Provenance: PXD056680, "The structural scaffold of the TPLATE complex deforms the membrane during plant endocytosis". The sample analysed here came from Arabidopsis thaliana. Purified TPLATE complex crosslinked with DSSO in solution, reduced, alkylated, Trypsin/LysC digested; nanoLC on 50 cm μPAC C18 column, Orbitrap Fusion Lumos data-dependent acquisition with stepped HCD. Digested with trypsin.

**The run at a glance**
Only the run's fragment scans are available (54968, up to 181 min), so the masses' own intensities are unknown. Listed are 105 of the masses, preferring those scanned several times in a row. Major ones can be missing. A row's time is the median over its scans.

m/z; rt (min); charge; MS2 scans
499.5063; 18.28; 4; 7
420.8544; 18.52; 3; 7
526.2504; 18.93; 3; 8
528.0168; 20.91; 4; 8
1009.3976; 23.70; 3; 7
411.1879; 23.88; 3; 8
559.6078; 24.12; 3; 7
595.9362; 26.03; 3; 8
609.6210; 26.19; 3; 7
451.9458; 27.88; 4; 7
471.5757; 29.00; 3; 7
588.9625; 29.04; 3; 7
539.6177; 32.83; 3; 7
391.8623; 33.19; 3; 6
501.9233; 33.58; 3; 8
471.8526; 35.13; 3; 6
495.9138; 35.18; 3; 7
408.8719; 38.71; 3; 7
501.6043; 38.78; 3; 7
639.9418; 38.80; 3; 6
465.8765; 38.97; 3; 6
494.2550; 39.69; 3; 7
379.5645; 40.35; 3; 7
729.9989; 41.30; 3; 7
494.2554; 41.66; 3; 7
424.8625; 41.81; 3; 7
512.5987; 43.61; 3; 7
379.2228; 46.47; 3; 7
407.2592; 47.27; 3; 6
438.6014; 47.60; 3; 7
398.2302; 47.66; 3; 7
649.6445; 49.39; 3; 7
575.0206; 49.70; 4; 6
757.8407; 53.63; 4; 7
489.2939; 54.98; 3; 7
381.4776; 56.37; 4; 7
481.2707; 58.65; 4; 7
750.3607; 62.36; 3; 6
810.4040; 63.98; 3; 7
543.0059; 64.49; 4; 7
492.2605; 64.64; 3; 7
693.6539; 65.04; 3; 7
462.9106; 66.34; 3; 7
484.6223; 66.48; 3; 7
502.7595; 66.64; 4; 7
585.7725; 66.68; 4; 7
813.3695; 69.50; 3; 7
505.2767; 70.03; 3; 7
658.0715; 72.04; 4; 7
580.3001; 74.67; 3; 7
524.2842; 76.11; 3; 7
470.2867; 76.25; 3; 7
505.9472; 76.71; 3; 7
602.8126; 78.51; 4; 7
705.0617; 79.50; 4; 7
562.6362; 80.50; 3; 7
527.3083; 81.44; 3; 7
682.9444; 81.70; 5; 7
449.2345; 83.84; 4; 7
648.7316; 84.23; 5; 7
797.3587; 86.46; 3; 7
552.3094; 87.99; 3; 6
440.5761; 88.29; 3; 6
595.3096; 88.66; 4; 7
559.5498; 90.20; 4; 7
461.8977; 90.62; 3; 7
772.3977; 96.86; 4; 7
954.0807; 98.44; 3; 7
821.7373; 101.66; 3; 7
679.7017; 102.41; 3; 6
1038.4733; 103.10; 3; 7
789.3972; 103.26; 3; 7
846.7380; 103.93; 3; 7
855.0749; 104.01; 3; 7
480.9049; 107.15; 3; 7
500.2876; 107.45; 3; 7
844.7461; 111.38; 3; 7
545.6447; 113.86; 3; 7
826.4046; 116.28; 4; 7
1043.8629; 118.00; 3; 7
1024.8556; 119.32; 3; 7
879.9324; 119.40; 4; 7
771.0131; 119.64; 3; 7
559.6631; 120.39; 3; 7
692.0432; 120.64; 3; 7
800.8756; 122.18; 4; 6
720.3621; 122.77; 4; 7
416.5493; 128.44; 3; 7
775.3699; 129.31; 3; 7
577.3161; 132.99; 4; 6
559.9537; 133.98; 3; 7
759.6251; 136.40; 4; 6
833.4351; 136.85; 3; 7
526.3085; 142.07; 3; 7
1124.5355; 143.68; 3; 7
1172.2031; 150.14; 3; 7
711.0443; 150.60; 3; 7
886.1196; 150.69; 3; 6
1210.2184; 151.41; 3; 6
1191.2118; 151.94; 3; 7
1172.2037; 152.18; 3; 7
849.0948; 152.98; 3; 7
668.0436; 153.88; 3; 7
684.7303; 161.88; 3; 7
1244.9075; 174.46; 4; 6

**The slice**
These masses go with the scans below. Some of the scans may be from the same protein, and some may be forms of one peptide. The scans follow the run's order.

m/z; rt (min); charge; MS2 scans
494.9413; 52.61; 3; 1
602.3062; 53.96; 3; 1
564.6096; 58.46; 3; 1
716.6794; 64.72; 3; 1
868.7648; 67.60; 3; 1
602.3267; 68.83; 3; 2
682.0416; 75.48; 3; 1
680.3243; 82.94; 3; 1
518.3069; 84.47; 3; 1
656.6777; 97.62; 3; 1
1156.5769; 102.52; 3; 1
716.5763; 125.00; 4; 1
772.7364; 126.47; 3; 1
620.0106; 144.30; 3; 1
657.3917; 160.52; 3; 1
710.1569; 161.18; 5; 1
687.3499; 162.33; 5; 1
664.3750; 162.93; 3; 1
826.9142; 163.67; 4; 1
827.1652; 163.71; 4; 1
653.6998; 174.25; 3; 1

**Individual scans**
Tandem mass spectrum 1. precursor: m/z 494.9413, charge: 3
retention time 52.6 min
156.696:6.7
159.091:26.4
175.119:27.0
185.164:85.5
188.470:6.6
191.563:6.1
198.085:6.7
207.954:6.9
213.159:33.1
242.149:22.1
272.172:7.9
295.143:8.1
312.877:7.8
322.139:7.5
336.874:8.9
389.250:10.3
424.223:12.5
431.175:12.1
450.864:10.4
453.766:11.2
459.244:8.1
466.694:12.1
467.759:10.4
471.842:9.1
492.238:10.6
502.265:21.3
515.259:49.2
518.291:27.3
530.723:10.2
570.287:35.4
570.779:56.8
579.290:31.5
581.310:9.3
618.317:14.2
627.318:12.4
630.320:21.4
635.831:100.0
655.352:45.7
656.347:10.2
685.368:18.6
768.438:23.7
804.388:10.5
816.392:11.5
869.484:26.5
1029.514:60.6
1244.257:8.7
Matched peaks: 635.831 (y10^2), 185.164 (a2), 1029.514 (y8), 570.779 (y9-17^2), 515.259 (y8^2), 655.352 (y5), 570.287 (y9-18^2), 213.159 (b2), 579.290 (y9^2), 518.291 (y4), 175.119 (y1), 869.484 (y7), 768.438 (y6), 242.149 (int(LQ)), 685.368 (y11^2), 424.223 (y10^3), 627.318 (y10-17^2), 389.250 (y3)
Candidates, best first:
* LVLQC[+57.0215]TLHETIR: 99%
Protein: Coatomer subunit alpha-2 (At2g21390, Q9SJT9) (or a close relative)

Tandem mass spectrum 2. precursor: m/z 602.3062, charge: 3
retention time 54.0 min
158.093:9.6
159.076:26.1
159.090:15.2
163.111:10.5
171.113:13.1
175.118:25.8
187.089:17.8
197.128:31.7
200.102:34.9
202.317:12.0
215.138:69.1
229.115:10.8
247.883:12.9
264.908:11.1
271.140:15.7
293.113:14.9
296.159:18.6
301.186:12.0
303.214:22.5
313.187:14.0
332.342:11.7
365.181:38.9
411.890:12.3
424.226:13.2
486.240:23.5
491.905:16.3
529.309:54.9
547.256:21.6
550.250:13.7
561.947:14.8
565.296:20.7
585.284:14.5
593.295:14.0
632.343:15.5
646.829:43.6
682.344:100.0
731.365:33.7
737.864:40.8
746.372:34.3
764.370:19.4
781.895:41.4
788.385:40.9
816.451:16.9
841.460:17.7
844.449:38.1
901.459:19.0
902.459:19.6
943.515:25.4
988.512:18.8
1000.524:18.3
Matched peaks: 682.344 (y11^2), 215.138 (a2), 529.309 (y4), 646.829 (y10^2), 781.895 (y13^2), 737.864 (y12-17^2), 844.449 (y7), 200.102 (int(AQ)), 746.372 (y12^2), 731.365 (y6), 175.118 (y1), 943.515 (y8), 303.214 (y2), 565.296 (y9^2), 296.159 (b3-18), 271.140 (int(AQA)), 313.187 (int(LAQ)), 158.093 (y1-17)
Candidates, best first:
* ELAQAYE[+57.0215]VLSDPEKR: 70%
Protein: Chaperone protein dnaJ 3 (ATJ3, Q94AW8) (or a close relative), if the peptide is right

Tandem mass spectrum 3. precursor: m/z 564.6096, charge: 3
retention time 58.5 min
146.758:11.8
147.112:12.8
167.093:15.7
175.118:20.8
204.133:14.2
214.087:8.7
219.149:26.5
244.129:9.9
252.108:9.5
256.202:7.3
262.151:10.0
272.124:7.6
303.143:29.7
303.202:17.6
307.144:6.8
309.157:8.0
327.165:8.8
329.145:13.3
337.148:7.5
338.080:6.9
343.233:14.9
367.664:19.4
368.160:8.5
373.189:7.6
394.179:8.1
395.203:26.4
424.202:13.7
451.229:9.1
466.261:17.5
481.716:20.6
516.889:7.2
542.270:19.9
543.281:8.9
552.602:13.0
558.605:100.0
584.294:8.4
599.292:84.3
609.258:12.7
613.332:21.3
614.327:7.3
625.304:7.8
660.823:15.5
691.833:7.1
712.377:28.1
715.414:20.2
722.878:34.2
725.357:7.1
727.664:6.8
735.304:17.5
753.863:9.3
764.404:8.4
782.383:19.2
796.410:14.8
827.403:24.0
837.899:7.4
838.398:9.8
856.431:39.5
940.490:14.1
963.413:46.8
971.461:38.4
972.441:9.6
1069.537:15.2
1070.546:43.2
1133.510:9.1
Matched peaks: 558.605 (precursor-18^3), 599.292 (y5), 963.413 (b9-17), 303.143 (b6-18^2), 712.377 (y6), 395.203 (y3), 827.403 (y7), 175.118 (y1), 481.716 (b9-18^2), 542.270 (y4), 367.664 (b7-18^2), 782.383 (y14^2), 735.304 (b7-17), 660.823 (y11^2), 1069.537 (y9), 940.490 (y8), 424.202 (b8-18^2), 244.129 (int(GSV)), 252.108 (int(GH[+57.0215])), 753.863 (y13^2), 1133.510 (b11-17), 368.160 (b7-17^2)
Candidates, best first:
* QGSVGH[+57.0215]ELDLGFGYR: 65%
* [+57.0215]-QGSVGHELDLGFGYR: 5%
Protein: Chorismate synthase (CBE1, Q56YR0), if the peptide is right

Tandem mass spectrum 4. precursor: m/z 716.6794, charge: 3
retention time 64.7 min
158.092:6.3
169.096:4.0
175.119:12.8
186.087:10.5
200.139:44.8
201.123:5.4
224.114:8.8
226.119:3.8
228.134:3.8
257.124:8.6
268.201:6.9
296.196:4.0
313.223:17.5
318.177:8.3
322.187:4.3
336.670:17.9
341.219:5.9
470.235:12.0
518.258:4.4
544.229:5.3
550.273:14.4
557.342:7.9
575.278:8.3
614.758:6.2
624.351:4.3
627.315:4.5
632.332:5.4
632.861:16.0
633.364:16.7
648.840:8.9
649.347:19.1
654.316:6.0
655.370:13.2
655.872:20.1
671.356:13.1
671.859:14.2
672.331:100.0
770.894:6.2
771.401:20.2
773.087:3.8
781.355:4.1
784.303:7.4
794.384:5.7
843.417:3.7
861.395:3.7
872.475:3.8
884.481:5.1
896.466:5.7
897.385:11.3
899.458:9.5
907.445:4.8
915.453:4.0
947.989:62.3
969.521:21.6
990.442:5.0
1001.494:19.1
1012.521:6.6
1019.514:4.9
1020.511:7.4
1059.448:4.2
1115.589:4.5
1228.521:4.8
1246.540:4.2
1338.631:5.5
Matched peaks: 672.331 (y8), 771.401 (y9), 336.670 (y8^2), 470.235 (b5), 186.087 (b2), 224.114 (y5^2), 257.124 (b3), 575.278 (y7), 318.177 (y4), 158.092 (a2), 654.316 (y8-18), 884.481 (y10), 518.258 (y6), 1246.540 (b12-18), 1059.448 (b10-17), 226.119 (int(PGA))
Candidates, best first:
* NAANVENFESTSLVPGAEGGGK: 90%
Protein: Transcriptional adapter ADA2b (ADA2B, Q9ATB4)

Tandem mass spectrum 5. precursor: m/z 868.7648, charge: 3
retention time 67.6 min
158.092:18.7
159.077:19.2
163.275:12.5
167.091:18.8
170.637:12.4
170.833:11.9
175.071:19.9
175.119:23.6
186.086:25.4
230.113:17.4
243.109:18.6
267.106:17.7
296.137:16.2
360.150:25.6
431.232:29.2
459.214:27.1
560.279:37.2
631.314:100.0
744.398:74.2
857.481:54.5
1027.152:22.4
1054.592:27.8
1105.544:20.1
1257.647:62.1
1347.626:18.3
Matched peaks: 631.314 (y5), 744.398 (y6), 1257.647 (y11), 857.481 (y7), 560.279 (y4), 431.232 (y3), 459.214 (b5), 360.150 (b4), 186.086 (int(GQ)), 175.119 (y1), 175.071 (b2), 159.077 (int(SA)), 158.092 (y1-17), 243.109 (int(NQ)), 1347.626 (b13)
Candidates, best first:
* SSGQVQGQQFSNVSANQLLAEQQR: 90%
Protein: Transcriptional corepressor SEUSS (SEU, Q8W234)

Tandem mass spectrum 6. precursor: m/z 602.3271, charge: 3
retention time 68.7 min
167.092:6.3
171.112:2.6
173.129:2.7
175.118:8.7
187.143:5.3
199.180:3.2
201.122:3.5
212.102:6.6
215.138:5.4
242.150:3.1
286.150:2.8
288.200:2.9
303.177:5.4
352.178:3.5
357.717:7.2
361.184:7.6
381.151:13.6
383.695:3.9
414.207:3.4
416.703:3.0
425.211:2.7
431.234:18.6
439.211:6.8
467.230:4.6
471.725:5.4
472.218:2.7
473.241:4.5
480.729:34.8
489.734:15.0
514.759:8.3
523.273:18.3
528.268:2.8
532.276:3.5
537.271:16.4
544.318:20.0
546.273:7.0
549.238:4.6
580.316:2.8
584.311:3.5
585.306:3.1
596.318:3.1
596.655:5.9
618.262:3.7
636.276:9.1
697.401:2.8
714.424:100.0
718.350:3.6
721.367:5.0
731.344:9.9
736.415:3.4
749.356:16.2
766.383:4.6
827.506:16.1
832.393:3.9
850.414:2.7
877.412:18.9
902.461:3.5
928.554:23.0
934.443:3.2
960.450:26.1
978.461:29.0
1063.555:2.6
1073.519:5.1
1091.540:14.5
Matched peaks: 714.424 (y6), 480.729 (b9-18^2), 978.461 (b9), 960.450 (b9-18), 928.554 (y8), 544.318 (y4), 877.412 (b8), 431.234 (y3), 537.271 (b10-18^2), 749.356 (b7), 827.506 (y7), 489.734 (b9^2), 1091.540 (b10), 381.151 (b3), 731.344 (b7-18), 636.276 (b6), 175.118 (y1), 357.717 (y6^2), 546.273 (b10^2), 439.211 (b8^2), 596.655 (precursor-17^3), 215.138 (int(TL)), 303.177 (y2), 187.143 (int(TL-28)), 549.238 (b5), 618.262 (b6-18), 584.311 (y5-17), 201.122 (int(SL)), 414.207 (y3-17), 242.150 (int(LQ)), 596.318 (precursor-18^3), 286.150 (y2-17), 697.401 (y6-17), 173.129 (int(SL-28)), 171.112 (int(LG)), 1063.555 (a10)
Candidates, best first:
* GEH[+57.0215]PASLQTLLGIQQR: 45%
* [+57.0215]-GEHPASLQTLLGIQQR: 15%
* GE[+57.0215]HPASLQTLLGIQQR: 10%
Protein: Chorismate synthase (CBE1, Q56YR0), if the peptide is right

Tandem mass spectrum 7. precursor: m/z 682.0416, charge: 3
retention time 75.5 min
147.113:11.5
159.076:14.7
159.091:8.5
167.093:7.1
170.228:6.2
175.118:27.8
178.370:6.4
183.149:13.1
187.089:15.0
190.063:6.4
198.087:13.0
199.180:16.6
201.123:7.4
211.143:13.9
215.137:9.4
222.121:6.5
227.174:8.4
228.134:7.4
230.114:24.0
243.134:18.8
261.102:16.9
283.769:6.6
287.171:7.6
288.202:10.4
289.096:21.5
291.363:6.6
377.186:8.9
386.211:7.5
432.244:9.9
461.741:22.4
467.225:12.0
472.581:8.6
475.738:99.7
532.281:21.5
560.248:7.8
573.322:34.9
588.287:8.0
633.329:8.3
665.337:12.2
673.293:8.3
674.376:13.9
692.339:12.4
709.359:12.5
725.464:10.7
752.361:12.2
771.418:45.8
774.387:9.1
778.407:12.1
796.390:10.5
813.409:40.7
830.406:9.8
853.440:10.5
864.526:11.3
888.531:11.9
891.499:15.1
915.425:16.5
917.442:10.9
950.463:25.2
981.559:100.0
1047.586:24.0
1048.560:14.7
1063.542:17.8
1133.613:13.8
Matched peaks: 981.559 (y9), 475.738 (b8^2), 771.418 (y7), 813.409 (b7), 573.322 (y5), 950.463 (b8), 532.281 (b9^2), 1063.542 (b9), 674.376 (y6), 211.143 (int(IP)), 183.149 (int(IP-28)), 467.225 (b8-17^2), 147.113 (y1), 796.390 (b7-17), 287.171 (y5^2), 386.211 (y7^2), 201.123 (int(LS))
Candidates, best first:
* KQEDQAIHIPLPTPLSEK: 90%
Protein: Nuclear transport factor 2 (NTF2) family protein with RNA binding (RRM-RBD-RNP motifs) domain-containing protein (At3g25150, F4J8X6)

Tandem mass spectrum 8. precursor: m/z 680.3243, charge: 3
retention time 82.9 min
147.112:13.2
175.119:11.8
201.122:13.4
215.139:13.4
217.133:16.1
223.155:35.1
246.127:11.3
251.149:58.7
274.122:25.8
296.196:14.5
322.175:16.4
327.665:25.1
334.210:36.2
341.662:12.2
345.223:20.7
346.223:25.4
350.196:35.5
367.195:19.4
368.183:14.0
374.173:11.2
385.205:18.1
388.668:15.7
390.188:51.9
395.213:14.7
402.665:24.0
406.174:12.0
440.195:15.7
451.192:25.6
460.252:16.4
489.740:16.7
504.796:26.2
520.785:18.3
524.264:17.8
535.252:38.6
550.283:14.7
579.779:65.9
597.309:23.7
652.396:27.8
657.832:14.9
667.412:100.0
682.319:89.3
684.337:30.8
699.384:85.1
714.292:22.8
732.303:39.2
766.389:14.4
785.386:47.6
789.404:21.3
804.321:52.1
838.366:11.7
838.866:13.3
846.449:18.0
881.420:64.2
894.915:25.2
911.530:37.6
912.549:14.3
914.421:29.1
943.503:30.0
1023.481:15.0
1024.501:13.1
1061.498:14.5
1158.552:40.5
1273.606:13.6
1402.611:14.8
Matched peaks: 579.779 (y10^2), 881.420 (b7), 251.149 (b2), 785.386 (y7), 1158.552 (y10), 223.155 (a2), 684.337 (y6), 914.421 (y8), 346.223 (b3-18), 894.915 (y15^2), 597.309 (y5), 345.223 (y3), 524.264 (b4), 489.740 (b8^2), 460.252 (y4), 1402.611 (y12), 1061.498 (y9), 766.389 (b6), 838.866 (b14-18^2), 175.119 (y1), 838.366 (y14^2), 374.173 (int(PFE))
Candidates, best first:
* HLIC[+57.0215]IEDPFETSHDLGR: 99%
Protein: UTP:RNA uridylyltransferase 1 (URT1, O64642)

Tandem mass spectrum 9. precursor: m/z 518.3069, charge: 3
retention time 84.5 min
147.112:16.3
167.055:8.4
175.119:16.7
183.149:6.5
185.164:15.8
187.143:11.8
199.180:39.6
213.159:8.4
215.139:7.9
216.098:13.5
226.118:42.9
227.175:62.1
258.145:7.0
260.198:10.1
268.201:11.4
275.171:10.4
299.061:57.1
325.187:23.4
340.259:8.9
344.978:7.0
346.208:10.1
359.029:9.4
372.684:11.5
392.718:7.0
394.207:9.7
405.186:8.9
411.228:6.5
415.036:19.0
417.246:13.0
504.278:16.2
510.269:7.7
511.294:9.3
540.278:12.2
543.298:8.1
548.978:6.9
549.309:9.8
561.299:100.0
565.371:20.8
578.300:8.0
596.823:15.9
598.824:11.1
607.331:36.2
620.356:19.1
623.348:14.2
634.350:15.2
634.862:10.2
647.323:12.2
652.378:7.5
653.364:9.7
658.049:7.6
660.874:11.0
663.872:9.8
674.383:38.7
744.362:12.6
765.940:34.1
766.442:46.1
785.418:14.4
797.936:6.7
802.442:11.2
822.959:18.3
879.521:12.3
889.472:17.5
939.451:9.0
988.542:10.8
Matched peaks: 561.299 (y6), 227.175 (b2), 226.118 (int(PQ)), 199.180 (a2), 674.383 (y7), 607.331 (y12^2), 325.187 (int(PQV)), 565.371 (b5), 889.472 (y9), 147.112 (y1), 504.278 (y5), 785.418 (y8-17), 216.098 (int(SQ)), 417.246 (y4), 879.521 (b8), 540.278 (int(PQVSQ)), 802.442 (y8), 988.542 (y10), 275.171 (y2), 346.208 (y3), 663.872 (y13^2), 653.364 (int(PQVSQL)), 340.259 (b3), 392.718 (y8-18^2), 258.145 (y2-17)
Candidates, best first:
* LLIPQVSQLGSAAQK: 99%
Protein: Transcriptional corepressor SEUSS (SEU, Q8W234)

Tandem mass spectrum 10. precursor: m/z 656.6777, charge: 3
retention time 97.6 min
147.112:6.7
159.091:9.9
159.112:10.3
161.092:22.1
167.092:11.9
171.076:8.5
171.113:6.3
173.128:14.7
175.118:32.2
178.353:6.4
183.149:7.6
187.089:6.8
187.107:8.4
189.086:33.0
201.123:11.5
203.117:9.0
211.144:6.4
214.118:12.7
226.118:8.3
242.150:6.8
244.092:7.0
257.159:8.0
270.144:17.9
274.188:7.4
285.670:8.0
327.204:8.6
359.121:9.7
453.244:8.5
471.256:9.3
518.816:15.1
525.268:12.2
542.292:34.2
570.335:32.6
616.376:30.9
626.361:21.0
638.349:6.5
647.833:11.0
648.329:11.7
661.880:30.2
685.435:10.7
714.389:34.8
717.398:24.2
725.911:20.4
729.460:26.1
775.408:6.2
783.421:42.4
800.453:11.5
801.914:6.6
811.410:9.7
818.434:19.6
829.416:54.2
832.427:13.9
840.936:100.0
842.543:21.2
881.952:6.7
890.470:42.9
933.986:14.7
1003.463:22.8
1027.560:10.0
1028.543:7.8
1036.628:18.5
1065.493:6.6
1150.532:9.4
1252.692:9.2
Matched peaks: 840.936 (y14^2), 890.470 (y15^2), 783.421 (y13^2), 189.086 (b2), 175.118 (y1), 616.376 (y5), 661.880 (y11^2), 729.460 (y6), 717.398 (y12-17^2), 161.092 (a2), 842.543 (y7), 626.361 (y10^2), 725.911 (y12^2), 1036.628 (y8), 270.144 (b3-18), 518.816 (y8^2), 933.986 (y16^2), 173.128 (int(LS-28)), 832.427 (y14-17^2), 201.123 (int(LS)), 159.112 (int(SV-28)), 359.121 (int(DDQ)), 171.076 (b2-18), 187.107 (int(SV)), 244.092 (int(DQ)), 242.150 (int(LQ)), 881.952 (y15-17^2)
Candidates, best first:
* TSVDDQASQH[+57.0215]LLSLLQR: 90%
Protein: Chorismate synthase (CBE1, Q56YR0)

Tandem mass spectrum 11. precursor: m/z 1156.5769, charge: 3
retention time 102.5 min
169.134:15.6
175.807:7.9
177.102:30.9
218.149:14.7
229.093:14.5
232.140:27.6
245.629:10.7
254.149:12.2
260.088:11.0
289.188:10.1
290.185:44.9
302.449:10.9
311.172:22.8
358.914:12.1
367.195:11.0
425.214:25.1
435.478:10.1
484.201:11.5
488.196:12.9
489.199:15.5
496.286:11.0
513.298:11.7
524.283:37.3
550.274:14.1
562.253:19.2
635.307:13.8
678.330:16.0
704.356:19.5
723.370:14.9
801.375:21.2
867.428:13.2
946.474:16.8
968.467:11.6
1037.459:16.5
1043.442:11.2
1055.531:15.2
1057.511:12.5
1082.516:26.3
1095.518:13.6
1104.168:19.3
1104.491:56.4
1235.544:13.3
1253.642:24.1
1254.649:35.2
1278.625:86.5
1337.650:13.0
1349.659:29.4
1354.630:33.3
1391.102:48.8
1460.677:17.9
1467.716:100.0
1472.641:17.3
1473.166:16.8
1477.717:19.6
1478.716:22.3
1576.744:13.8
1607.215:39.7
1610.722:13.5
Matched peaks: 1467.716 (b13), 1278.625 (y12), 290.185 (a2), 524.283 (int(PVNNV)), 1354.630 (b12), 177.102 (a1), 1349.659 (y13), 1082.516 (y10), 425.214 (y8-18^2), 311.172 (int(PVN)), 1478.716 (y14+i), 801.375 (b7-18), 1477.717 (y14), 704.356 (y7), 562.253 (b4), 1460.677 (y14-17), 946.474 (b17^2), 1055.531 (b9), 218.149 (y2), 229.093 (int(NN)), 867.428 (y8), 968.467 (y9), 289.188 (y3)
Candidates, best first:
* [+57.0215]-FIDEGTVVHGNQIPVNNVQAPVNTYQDTAAAK: 20%
* FIDE[+57.0215]GTVVHGNQIPVNNVQAPVNTYQDTAAAK: 10%
Protein: Nuclear transport factor 2 (NTF2) family protein with RNA binding (RRM-RBD-RNP motifs) domain-containing protein (At3g25150, F4J8X6), if the peptide is right

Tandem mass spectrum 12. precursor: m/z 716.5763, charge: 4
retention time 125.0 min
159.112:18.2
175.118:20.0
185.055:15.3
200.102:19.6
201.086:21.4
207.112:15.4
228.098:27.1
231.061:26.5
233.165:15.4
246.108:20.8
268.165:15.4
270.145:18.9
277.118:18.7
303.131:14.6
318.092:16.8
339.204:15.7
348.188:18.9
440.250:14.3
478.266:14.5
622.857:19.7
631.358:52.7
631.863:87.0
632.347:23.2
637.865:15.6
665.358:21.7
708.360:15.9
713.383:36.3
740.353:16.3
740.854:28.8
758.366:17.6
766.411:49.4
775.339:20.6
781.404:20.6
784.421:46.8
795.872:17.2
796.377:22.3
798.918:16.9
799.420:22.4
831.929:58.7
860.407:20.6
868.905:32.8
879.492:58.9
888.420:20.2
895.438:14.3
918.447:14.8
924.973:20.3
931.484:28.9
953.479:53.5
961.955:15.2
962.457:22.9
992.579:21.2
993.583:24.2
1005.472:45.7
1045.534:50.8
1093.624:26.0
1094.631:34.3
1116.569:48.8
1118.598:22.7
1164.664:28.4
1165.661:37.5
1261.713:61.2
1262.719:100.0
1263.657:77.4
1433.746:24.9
Matched peaks: 1005.472 (y18^2), 868.905 (y15^2), 740.854 (y13^2+i), 231.061 (b2), 962.457 (y17^2+i), 796.377 (y14-17^2+i), 175.118 (y1), 758.366 (y7), 795.872 (y14-17^2), 318.092 (b3), 740.353 (y13^2), 961.955 (y17^2), 918.447 (y16^2), 895.438 (y8)
Candidates, best first:
* DDSFEFLSSVEQGLYNHHQGGGFHR: 90%
Protein: Transcription factor bHLH80 (BHLH80, Q9C8P8)

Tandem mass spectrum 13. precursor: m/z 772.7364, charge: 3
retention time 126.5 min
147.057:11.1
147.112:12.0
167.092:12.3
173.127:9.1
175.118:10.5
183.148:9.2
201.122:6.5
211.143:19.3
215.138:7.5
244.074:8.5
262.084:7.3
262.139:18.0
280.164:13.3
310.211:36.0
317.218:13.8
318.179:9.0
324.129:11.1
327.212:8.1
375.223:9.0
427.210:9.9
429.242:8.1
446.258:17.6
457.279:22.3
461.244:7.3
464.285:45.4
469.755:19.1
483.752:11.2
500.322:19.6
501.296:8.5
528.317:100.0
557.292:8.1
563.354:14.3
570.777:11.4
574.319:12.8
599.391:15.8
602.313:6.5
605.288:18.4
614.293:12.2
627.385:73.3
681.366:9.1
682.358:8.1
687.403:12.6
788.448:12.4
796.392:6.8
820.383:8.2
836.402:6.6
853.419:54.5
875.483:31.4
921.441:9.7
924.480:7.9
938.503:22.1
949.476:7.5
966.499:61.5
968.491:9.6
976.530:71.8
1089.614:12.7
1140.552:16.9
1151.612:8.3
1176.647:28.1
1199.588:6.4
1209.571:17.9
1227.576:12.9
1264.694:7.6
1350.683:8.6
Matched peaks: no assignments
Candidates, best first: no peptide assigned

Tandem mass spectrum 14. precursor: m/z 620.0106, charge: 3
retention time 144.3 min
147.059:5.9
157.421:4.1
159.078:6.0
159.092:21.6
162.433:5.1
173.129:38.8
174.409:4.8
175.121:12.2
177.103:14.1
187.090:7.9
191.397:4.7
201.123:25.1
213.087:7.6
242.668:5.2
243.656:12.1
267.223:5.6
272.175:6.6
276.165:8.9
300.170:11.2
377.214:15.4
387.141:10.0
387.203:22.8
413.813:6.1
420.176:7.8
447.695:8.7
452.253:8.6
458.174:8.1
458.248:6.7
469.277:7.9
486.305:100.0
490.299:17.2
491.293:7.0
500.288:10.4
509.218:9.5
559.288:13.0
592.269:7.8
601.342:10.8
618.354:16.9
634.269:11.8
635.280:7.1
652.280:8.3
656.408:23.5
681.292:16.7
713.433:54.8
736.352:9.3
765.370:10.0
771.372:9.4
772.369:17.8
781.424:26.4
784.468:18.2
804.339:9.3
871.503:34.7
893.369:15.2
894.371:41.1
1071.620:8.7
Matched peaks: 486.305 (y4), 713.433 (y7), 173.129 (a2), 871.503 (y9), 201.123 (b2), 656.408 (y6), 387.203 (b3), 159.092 (imm W), 784.468 (y8), 175.121 (y1), 243.656 (y4^2), 300.170 (int(WL)), 500.288 (b4), 276.165 (y2), 1071.620 (y11), 469.277 (y4-17), 272.175 (int(WL-28)), 159.078 (int(SA))
Candidates, best first:
* TVWLWTSLSAGGIPLTR: 99%
Protein: Endonuclease or glycosyl hydrolase (AN1_LOCUS16600, A0A654FJZ8)

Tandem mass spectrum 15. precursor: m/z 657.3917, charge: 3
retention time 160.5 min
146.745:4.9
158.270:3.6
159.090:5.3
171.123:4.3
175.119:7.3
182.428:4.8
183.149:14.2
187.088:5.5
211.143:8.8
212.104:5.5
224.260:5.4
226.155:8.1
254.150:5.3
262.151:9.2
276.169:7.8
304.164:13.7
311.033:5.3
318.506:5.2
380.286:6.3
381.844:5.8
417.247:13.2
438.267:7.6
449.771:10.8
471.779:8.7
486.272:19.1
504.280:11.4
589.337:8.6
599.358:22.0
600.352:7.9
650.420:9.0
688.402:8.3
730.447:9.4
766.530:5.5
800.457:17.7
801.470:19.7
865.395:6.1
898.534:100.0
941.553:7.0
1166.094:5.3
Matched peaks: 898.534 (y8), 599.358 (b5-18), 486.272 (b4-18), 183.149 (int(IP-28)), 304.164 (b2), 417.247 (b3), 504.280 (b4), 449.771 (y8^2), 730.447 (b6), 262.151 (y2), 211.143 (int(IP)), 688.402 (y6), 276.169 (a2), 175.119 (y1), 941.553 (b8-18)
Candidates, best first:
* [+57.0215]-VFLSILQTIPLVVVESR: 70%
Protein: Coatomer subunit alpha-2 (At2g21390, Q9SJT9), if the peptide is right

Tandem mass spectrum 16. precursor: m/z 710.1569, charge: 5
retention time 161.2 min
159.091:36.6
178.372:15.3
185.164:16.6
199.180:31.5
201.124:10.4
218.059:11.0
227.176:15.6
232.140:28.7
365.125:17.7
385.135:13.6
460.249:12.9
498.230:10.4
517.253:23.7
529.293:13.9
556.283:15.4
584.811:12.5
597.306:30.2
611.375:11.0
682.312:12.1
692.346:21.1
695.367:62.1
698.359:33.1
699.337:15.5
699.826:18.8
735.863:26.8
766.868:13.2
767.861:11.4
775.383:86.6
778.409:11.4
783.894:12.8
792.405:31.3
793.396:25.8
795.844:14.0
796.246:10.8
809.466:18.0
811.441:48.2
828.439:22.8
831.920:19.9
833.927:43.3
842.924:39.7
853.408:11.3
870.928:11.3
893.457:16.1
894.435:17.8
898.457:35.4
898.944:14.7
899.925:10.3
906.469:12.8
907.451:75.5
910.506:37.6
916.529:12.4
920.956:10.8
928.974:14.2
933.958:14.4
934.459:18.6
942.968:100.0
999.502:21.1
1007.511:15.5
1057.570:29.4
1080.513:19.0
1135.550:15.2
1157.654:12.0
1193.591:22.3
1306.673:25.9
Matched peaks: no assignments
Candidates, best first: not identified

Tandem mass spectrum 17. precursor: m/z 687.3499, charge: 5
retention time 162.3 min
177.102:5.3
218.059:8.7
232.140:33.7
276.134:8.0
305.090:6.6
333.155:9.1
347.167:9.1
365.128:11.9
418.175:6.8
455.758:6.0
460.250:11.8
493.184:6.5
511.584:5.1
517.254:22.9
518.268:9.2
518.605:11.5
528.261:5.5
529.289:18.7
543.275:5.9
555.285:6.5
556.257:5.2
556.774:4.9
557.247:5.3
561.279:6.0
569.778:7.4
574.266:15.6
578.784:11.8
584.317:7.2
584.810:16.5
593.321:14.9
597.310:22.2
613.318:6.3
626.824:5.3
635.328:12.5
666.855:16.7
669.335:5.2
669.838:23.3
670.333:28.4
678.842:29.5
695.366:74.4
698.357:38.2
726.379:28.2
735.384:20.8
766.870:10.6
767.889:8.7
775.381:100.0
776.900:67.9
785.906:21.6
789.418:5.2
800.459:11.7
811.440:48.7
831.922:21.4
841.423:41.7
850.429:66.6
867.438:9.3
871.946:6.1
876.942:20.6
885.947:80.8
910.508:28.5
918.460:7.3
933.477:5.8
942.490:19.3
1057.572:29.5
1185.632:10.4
Matched peaks: 775.381 (y13^2), 885.947 (b16^2), 695.366 (y12^2), 776.900 (b14-18^2), 850.429 (b15^2), 811.440 (y7), 841.423 (b15-18^2), 698.357 (y6), 232.140 (y2), 1057.572 (y9), 678.842 (b12^2), 910.508 (y8), 670.333 (b12-17^2), 726.379 (b13-18^2), 669.838 (b12-18^2), 517.254 (y13^3), 597.310 (y5), 785.906 (b14^2), 831.922 (y14^2), 735.384 (b13^2), 876.942 (b16-18^2), 942.490 (b17^2), 529.289 (y9^2), 666.855 (y11^2), 584.810 (y10-17^2), 593.321 (y10^2), 635.328 (b11^2), 365.128 (int(C[+57.0215]GF)), 578.784 (b10^2), 460.250 (y4), 766.870 (y13-17^2), 1185.632 (y10), 867.438 (y15^2), 347.167 (y3), 333.155 (int(GFQ)), 218.059 (int(C[+57.0215]G)), 276.134 (int(FQ)), 569.778 (b10-18^2), 918.460 (b8), 584.317 (y10-18^2), 493.184 (int(C[+57.0215]GFQ)), 455.758 (y8^2), 543.275 (b5), 933.477 (b17-18^2), 528.261 (b9^2), 789.418 (b7)
Candidates, best first:
* KGEDLFVEHTLSLTEALC[+57.0215]GFQFVLTHLDGR: 99%
Protein: Chaperone protein dnaJ 3 (ATJ3, Q94AW8)

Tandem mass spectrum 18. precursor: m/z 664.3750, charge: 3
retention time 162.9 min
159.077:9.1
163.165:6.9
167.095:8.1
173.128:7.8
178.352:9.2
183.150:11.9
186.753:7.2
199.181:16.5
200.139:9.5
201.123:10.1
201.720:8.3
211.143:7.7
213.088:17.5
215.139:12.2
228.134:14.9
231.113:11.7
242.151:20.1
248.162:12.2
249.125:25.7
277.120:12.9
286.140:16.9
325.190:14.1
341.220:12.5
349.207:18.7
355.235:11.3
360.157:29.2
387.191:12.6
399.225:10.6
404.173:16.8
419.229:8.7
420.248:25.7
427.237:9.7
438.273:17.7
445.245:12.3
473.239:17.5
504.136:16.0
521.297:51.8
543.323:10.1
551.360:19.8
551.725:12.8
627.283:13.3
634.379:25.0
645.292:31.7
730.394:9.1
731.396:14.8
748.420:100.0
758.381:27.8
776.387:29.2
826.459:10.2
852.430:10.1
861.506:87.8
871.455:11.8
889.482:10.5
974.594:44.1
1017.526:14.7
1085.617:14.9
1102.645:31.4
Matched peaks: 748.420 (y7), 861.506 (y8), 521.297 (y5), 974.594 (y9), 645.292 (b6-18), 1102.645 (y10), 776.387 (b7), 360.157 (b3-18), 758.381 (b7-18), 249.125 (a2), 420.248 (y4), 634.379 (y6), 242.151 (int(LQ)), 349.207 (y3), 473.239 (b4-18), 286.140 (int(LGD)), 228.134 (int(LN)), 1085.617 (y10-17), 731.396 (y7-17), 1017.526 (b9), 277.120 (b2), 387.191 (int(TLGD)), 341.220 (int(ILN)), 248.162 (y2), 215.139 (int(TL)), 871.455 (b8-18), 355.235 (int(ILQ)), 399.225 (int(LGDI)), 889.482 (b8), 543.323 (y10-17^2), 200.139 (int(LN-28)), 419.229 (int(FTLG))
Candidates, best first:
* EFTLGDILQILNITATTK: 99%
Protein: Endonuclease or glycosyl hydrolase (AN1_LOCUS16600, A0A654FJZ8)

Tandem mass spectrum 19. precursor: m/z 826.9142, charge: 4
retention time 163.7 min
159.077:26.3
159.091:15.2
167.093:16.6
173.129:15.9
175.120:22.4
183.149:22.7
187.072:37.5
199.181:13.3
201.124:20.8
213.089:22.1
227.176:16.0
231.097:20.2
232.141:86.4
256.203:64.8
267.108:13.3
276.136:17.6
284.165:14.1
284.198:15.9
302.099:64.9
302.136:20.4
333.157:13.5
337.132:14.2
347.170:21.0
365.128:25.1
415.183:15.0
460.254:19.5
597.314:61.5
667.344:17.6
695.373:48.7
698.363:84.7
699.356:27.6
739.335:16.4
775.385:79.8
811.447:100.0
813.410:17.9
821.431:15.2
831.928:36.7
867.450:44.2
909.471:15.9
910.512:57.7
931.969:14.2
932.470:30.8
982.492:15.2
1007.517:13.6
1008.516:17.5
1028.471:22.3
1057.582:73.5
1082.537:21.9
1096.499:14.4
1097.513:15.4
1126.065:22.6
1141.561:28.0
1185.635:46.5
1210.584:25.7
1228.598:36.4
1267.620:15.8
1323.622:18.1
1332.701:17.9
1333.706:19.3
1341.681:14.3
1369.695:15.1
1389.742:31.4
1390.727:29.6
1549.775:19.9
Relative to scan 17, this peptide measures about 128.09 Da lighter. Shared peaks include scan 17's y7, y8, y9, y10, y12^2, y13^2, y14^2 and y15^2. Moved by the same mass: that scan's b5 to 415.183 (b4 here).
Matched peaks: 811.447 (y7), 232.141 (y2), 698.363 (y6), 775.385 (y13^2), 1057.582 (y9), 302.099 (b3), 597.314 (y5), 910.512 (y8), 695.373 (y12^2), 1185.635 (y10), 867.450 (y15^2), 187.072 (b2), 831.928 (y14^2), 1228.598 (b11), 1389.742 (y12), 932.470 (y16^2+i), 1141.561 (b10), 159.077 (a2), 1210.584 (b11-18), 365.128 (int(C[+57.0215]GF)), 175.120 (y1), 1028.471 (b9), 213.089 (int(TE-18)), 1082.537 (y19^2), 347.170 (y3), 201.124 (int(LS)), 302.136 (int(TEA)), 231.097 (int(TE)), 1549.775 (y13), 460.254 (y4), 1333.706 (y11+i), 1332.701 (y11), 276.136 (int(FQ)), 173.129 (int(LS-28)), 982.492 (y17^2), 415.183 (b4), 1341.681 (b12), 931.969 (y16^2), 333.157 (int(GFQ)), 267.108 (int(EH))
Candidates, best first:
* GEDLFVEHTLSLTEALC[+57.0215]GFQFVLTHLDGR: 99%
Protein: Chaperone protein dnaJ 3 (ATJ3, Q94AW8)

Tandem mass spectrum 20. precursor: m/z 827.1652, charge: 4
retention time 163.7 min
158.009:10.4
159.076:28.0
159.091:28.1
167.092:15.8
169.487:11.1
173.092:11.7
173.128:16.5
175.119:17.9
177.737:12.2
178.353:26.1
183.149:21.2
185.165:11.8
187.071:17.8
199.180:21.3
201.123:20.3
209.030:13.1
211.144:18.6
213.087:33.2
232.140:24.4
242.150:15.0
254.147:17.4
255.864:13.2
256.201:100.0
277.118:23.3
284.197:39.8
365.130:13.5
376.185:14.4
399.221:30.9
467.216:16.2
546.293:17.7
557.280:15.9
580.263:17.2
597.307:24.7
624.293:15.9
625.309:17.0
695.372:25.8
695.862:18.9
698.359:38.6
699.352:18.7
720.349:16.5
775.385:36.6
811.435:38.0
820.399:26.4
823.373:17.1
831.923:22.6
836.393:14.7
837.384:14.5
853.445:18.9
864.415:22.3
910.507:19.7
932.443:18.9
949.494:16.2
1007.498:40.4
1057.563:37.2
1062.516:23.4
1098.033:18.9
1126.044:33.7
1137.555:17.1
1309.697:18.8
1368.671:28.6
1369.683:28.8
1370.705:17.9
Matched peaks: 698.359 (y6), 811.435 (y7), 1057.563 (y9), 775.385 (y13^2), 159.076 (a2), 695.372 (y12^2), 597.307 (y5), 232.140 (y2), 831.923 (y14^2), 910.507 (y8), 175.119 (y1), 187.071 (b2), 376.185 (int(DLF)), 365.130 (int(C[+57.0215]GF))
Candidates, best first:
* GEDLFVEHTLSLTEALC[+57.0215]GFQFVLTHLDGR via the M+1 peak: 90%
Protein: Chaperone protein dnaJ 3 (ATJ3, Q94AW8)

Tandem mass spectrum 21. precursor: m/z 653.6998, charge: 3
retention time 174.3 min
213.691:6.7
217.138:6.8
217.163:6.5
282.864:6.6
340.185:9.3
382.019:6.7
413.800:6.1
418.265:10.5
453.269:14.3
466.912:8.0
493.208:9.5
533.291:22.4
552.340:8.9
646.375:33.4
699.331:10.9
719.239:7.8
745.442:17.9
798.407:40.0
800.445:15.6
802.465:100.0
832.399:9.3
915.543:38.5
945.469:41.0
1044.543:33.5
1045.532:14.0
Matched peaks: 802.465 (y8), 945.469 (b8), 798.407 (b7), 915.543 (y9), 1044.543 (b9), 646.375 (y6), 533.291 (y5), 745.442 (y7), 453.269 (int(PIEI)), 418.265 (y4), 493.208 (int(MDFV)), 340.185 (int(PIE)), 552.340 (b5)
Candidates, best first:
* VPIEIMDFVIGVLDSIAK: 99%
Protein: Divinyl chlorophyllide a 8-vinyl-reductase, chloroplastic (DVR, Q1H537)

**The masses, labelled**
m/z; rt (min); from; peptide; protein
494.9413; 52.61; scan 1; LVLQC[+57.0215]TLHETIR; At2g21390 (or a close relative)
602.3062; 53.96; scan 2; ELAQAYE[+57.0215]VLSDPEKR (uncertain); ATJ3 (or a close relative), if the peptide is right
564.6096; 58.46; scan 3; QGSVGH[+57.0215]ELDLGFGYR (uncertain); CBE1, if the peptide is right
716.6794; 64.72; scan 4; NAANVENFESTSLVPGAEGGGK; ADA2B
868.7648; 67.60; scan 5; SSGQVQGQQFSNVSANQLLAEQQR; SEU
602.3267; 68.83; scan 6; GEH[+57.0215]PASLQTLLGIQQR (only a guess); CBE1, if the peptide is right
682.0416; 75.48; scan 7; KQEDQAIHIPLPTPLSEK; Nuclear transport factor 2 (NTF2) family protein with RNA binding (RRM-RBD-RNP motifs) domain-containing protein (F4J8X6)
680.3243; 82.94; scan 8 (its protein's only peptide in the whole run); HLIC[+57.0215]IEDPFETSHDLGR; URT1 (rests on one peptide)
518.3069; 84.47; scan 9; LLIPQVSQLGSAAQK; SEU
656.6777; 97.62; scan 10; TSVDDQASQH[+57.0215]LLSLLQR; CBE1
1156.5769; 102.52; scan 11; [+57.0215]-FIDEGTVVHGNQIPVNNVQAPVNTYQDTAAAK (only a guess); Nuclear transport factor 2 (NTF2) family protein with RNA binding (RRM-RBD-RNP motifs) domain-containing protein (F4J8X6), if the peptide is right
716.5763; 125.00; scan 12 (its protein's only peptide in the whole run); DDSFEFLSSVEQGLYNHHQGGGFHR; BHLH80 (rests on one peptide)
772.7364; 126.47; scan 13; no label; -
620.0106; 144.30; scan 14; TVWLWTSLSAGGIPLTR; Endonuclease or glycosyl hydrolase (A0A654FJZ8)
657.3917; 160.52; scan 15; [+57.0215]-VFLSILQTIPLVVVESR (uncertain); At2g21390, if the peptide is right
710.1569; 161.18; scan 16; no label; -
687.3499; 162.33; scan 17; KGEDLFVEHTLSLTEALC[+57.0215]GFQFVLTHLDGR; ATJ3
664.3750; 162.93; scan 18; EFTLGDILQILNITATTK; Endonuclease or glycosyl hydrolase (A0A654FJZ8)
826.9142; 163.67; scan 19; GEDLFVEHTLSLTEALC[+57.0215]GFQFVLTHLDGR; ATJ3
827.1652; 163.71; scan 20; GEDLFVEHTLSLTEALC[+57.0215]GFQFVLTHLDGR via the M+1 peak; ATJ3
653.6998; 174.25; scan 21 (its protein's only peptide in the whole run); VPIEIMDFVIGVLDSIAK; DVR (rests on one peptide)

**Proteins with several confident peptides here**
- Scans 5 and 9: 2 peptides of Transcriptional corepressor SEUSS (SEU, Q8W234). These scans cover residues 111-134 and 469-483 of its 877 residues.
- Scans 14 and 18: 2 peptides of Endonuclease or glycosyl hydrolase (AN1_LOCUS16600, A0A654FJZ8). These scans cover residues 166-182 and 619-636 of its 673 residues.
- Scans 17, 19 and 20: 2 peptides of Chaperone protein dnaJ 3 (ATJ3, Q94AW8). These scans cover residues 268-297 of its 420 residues. Scan 2 may belong here too.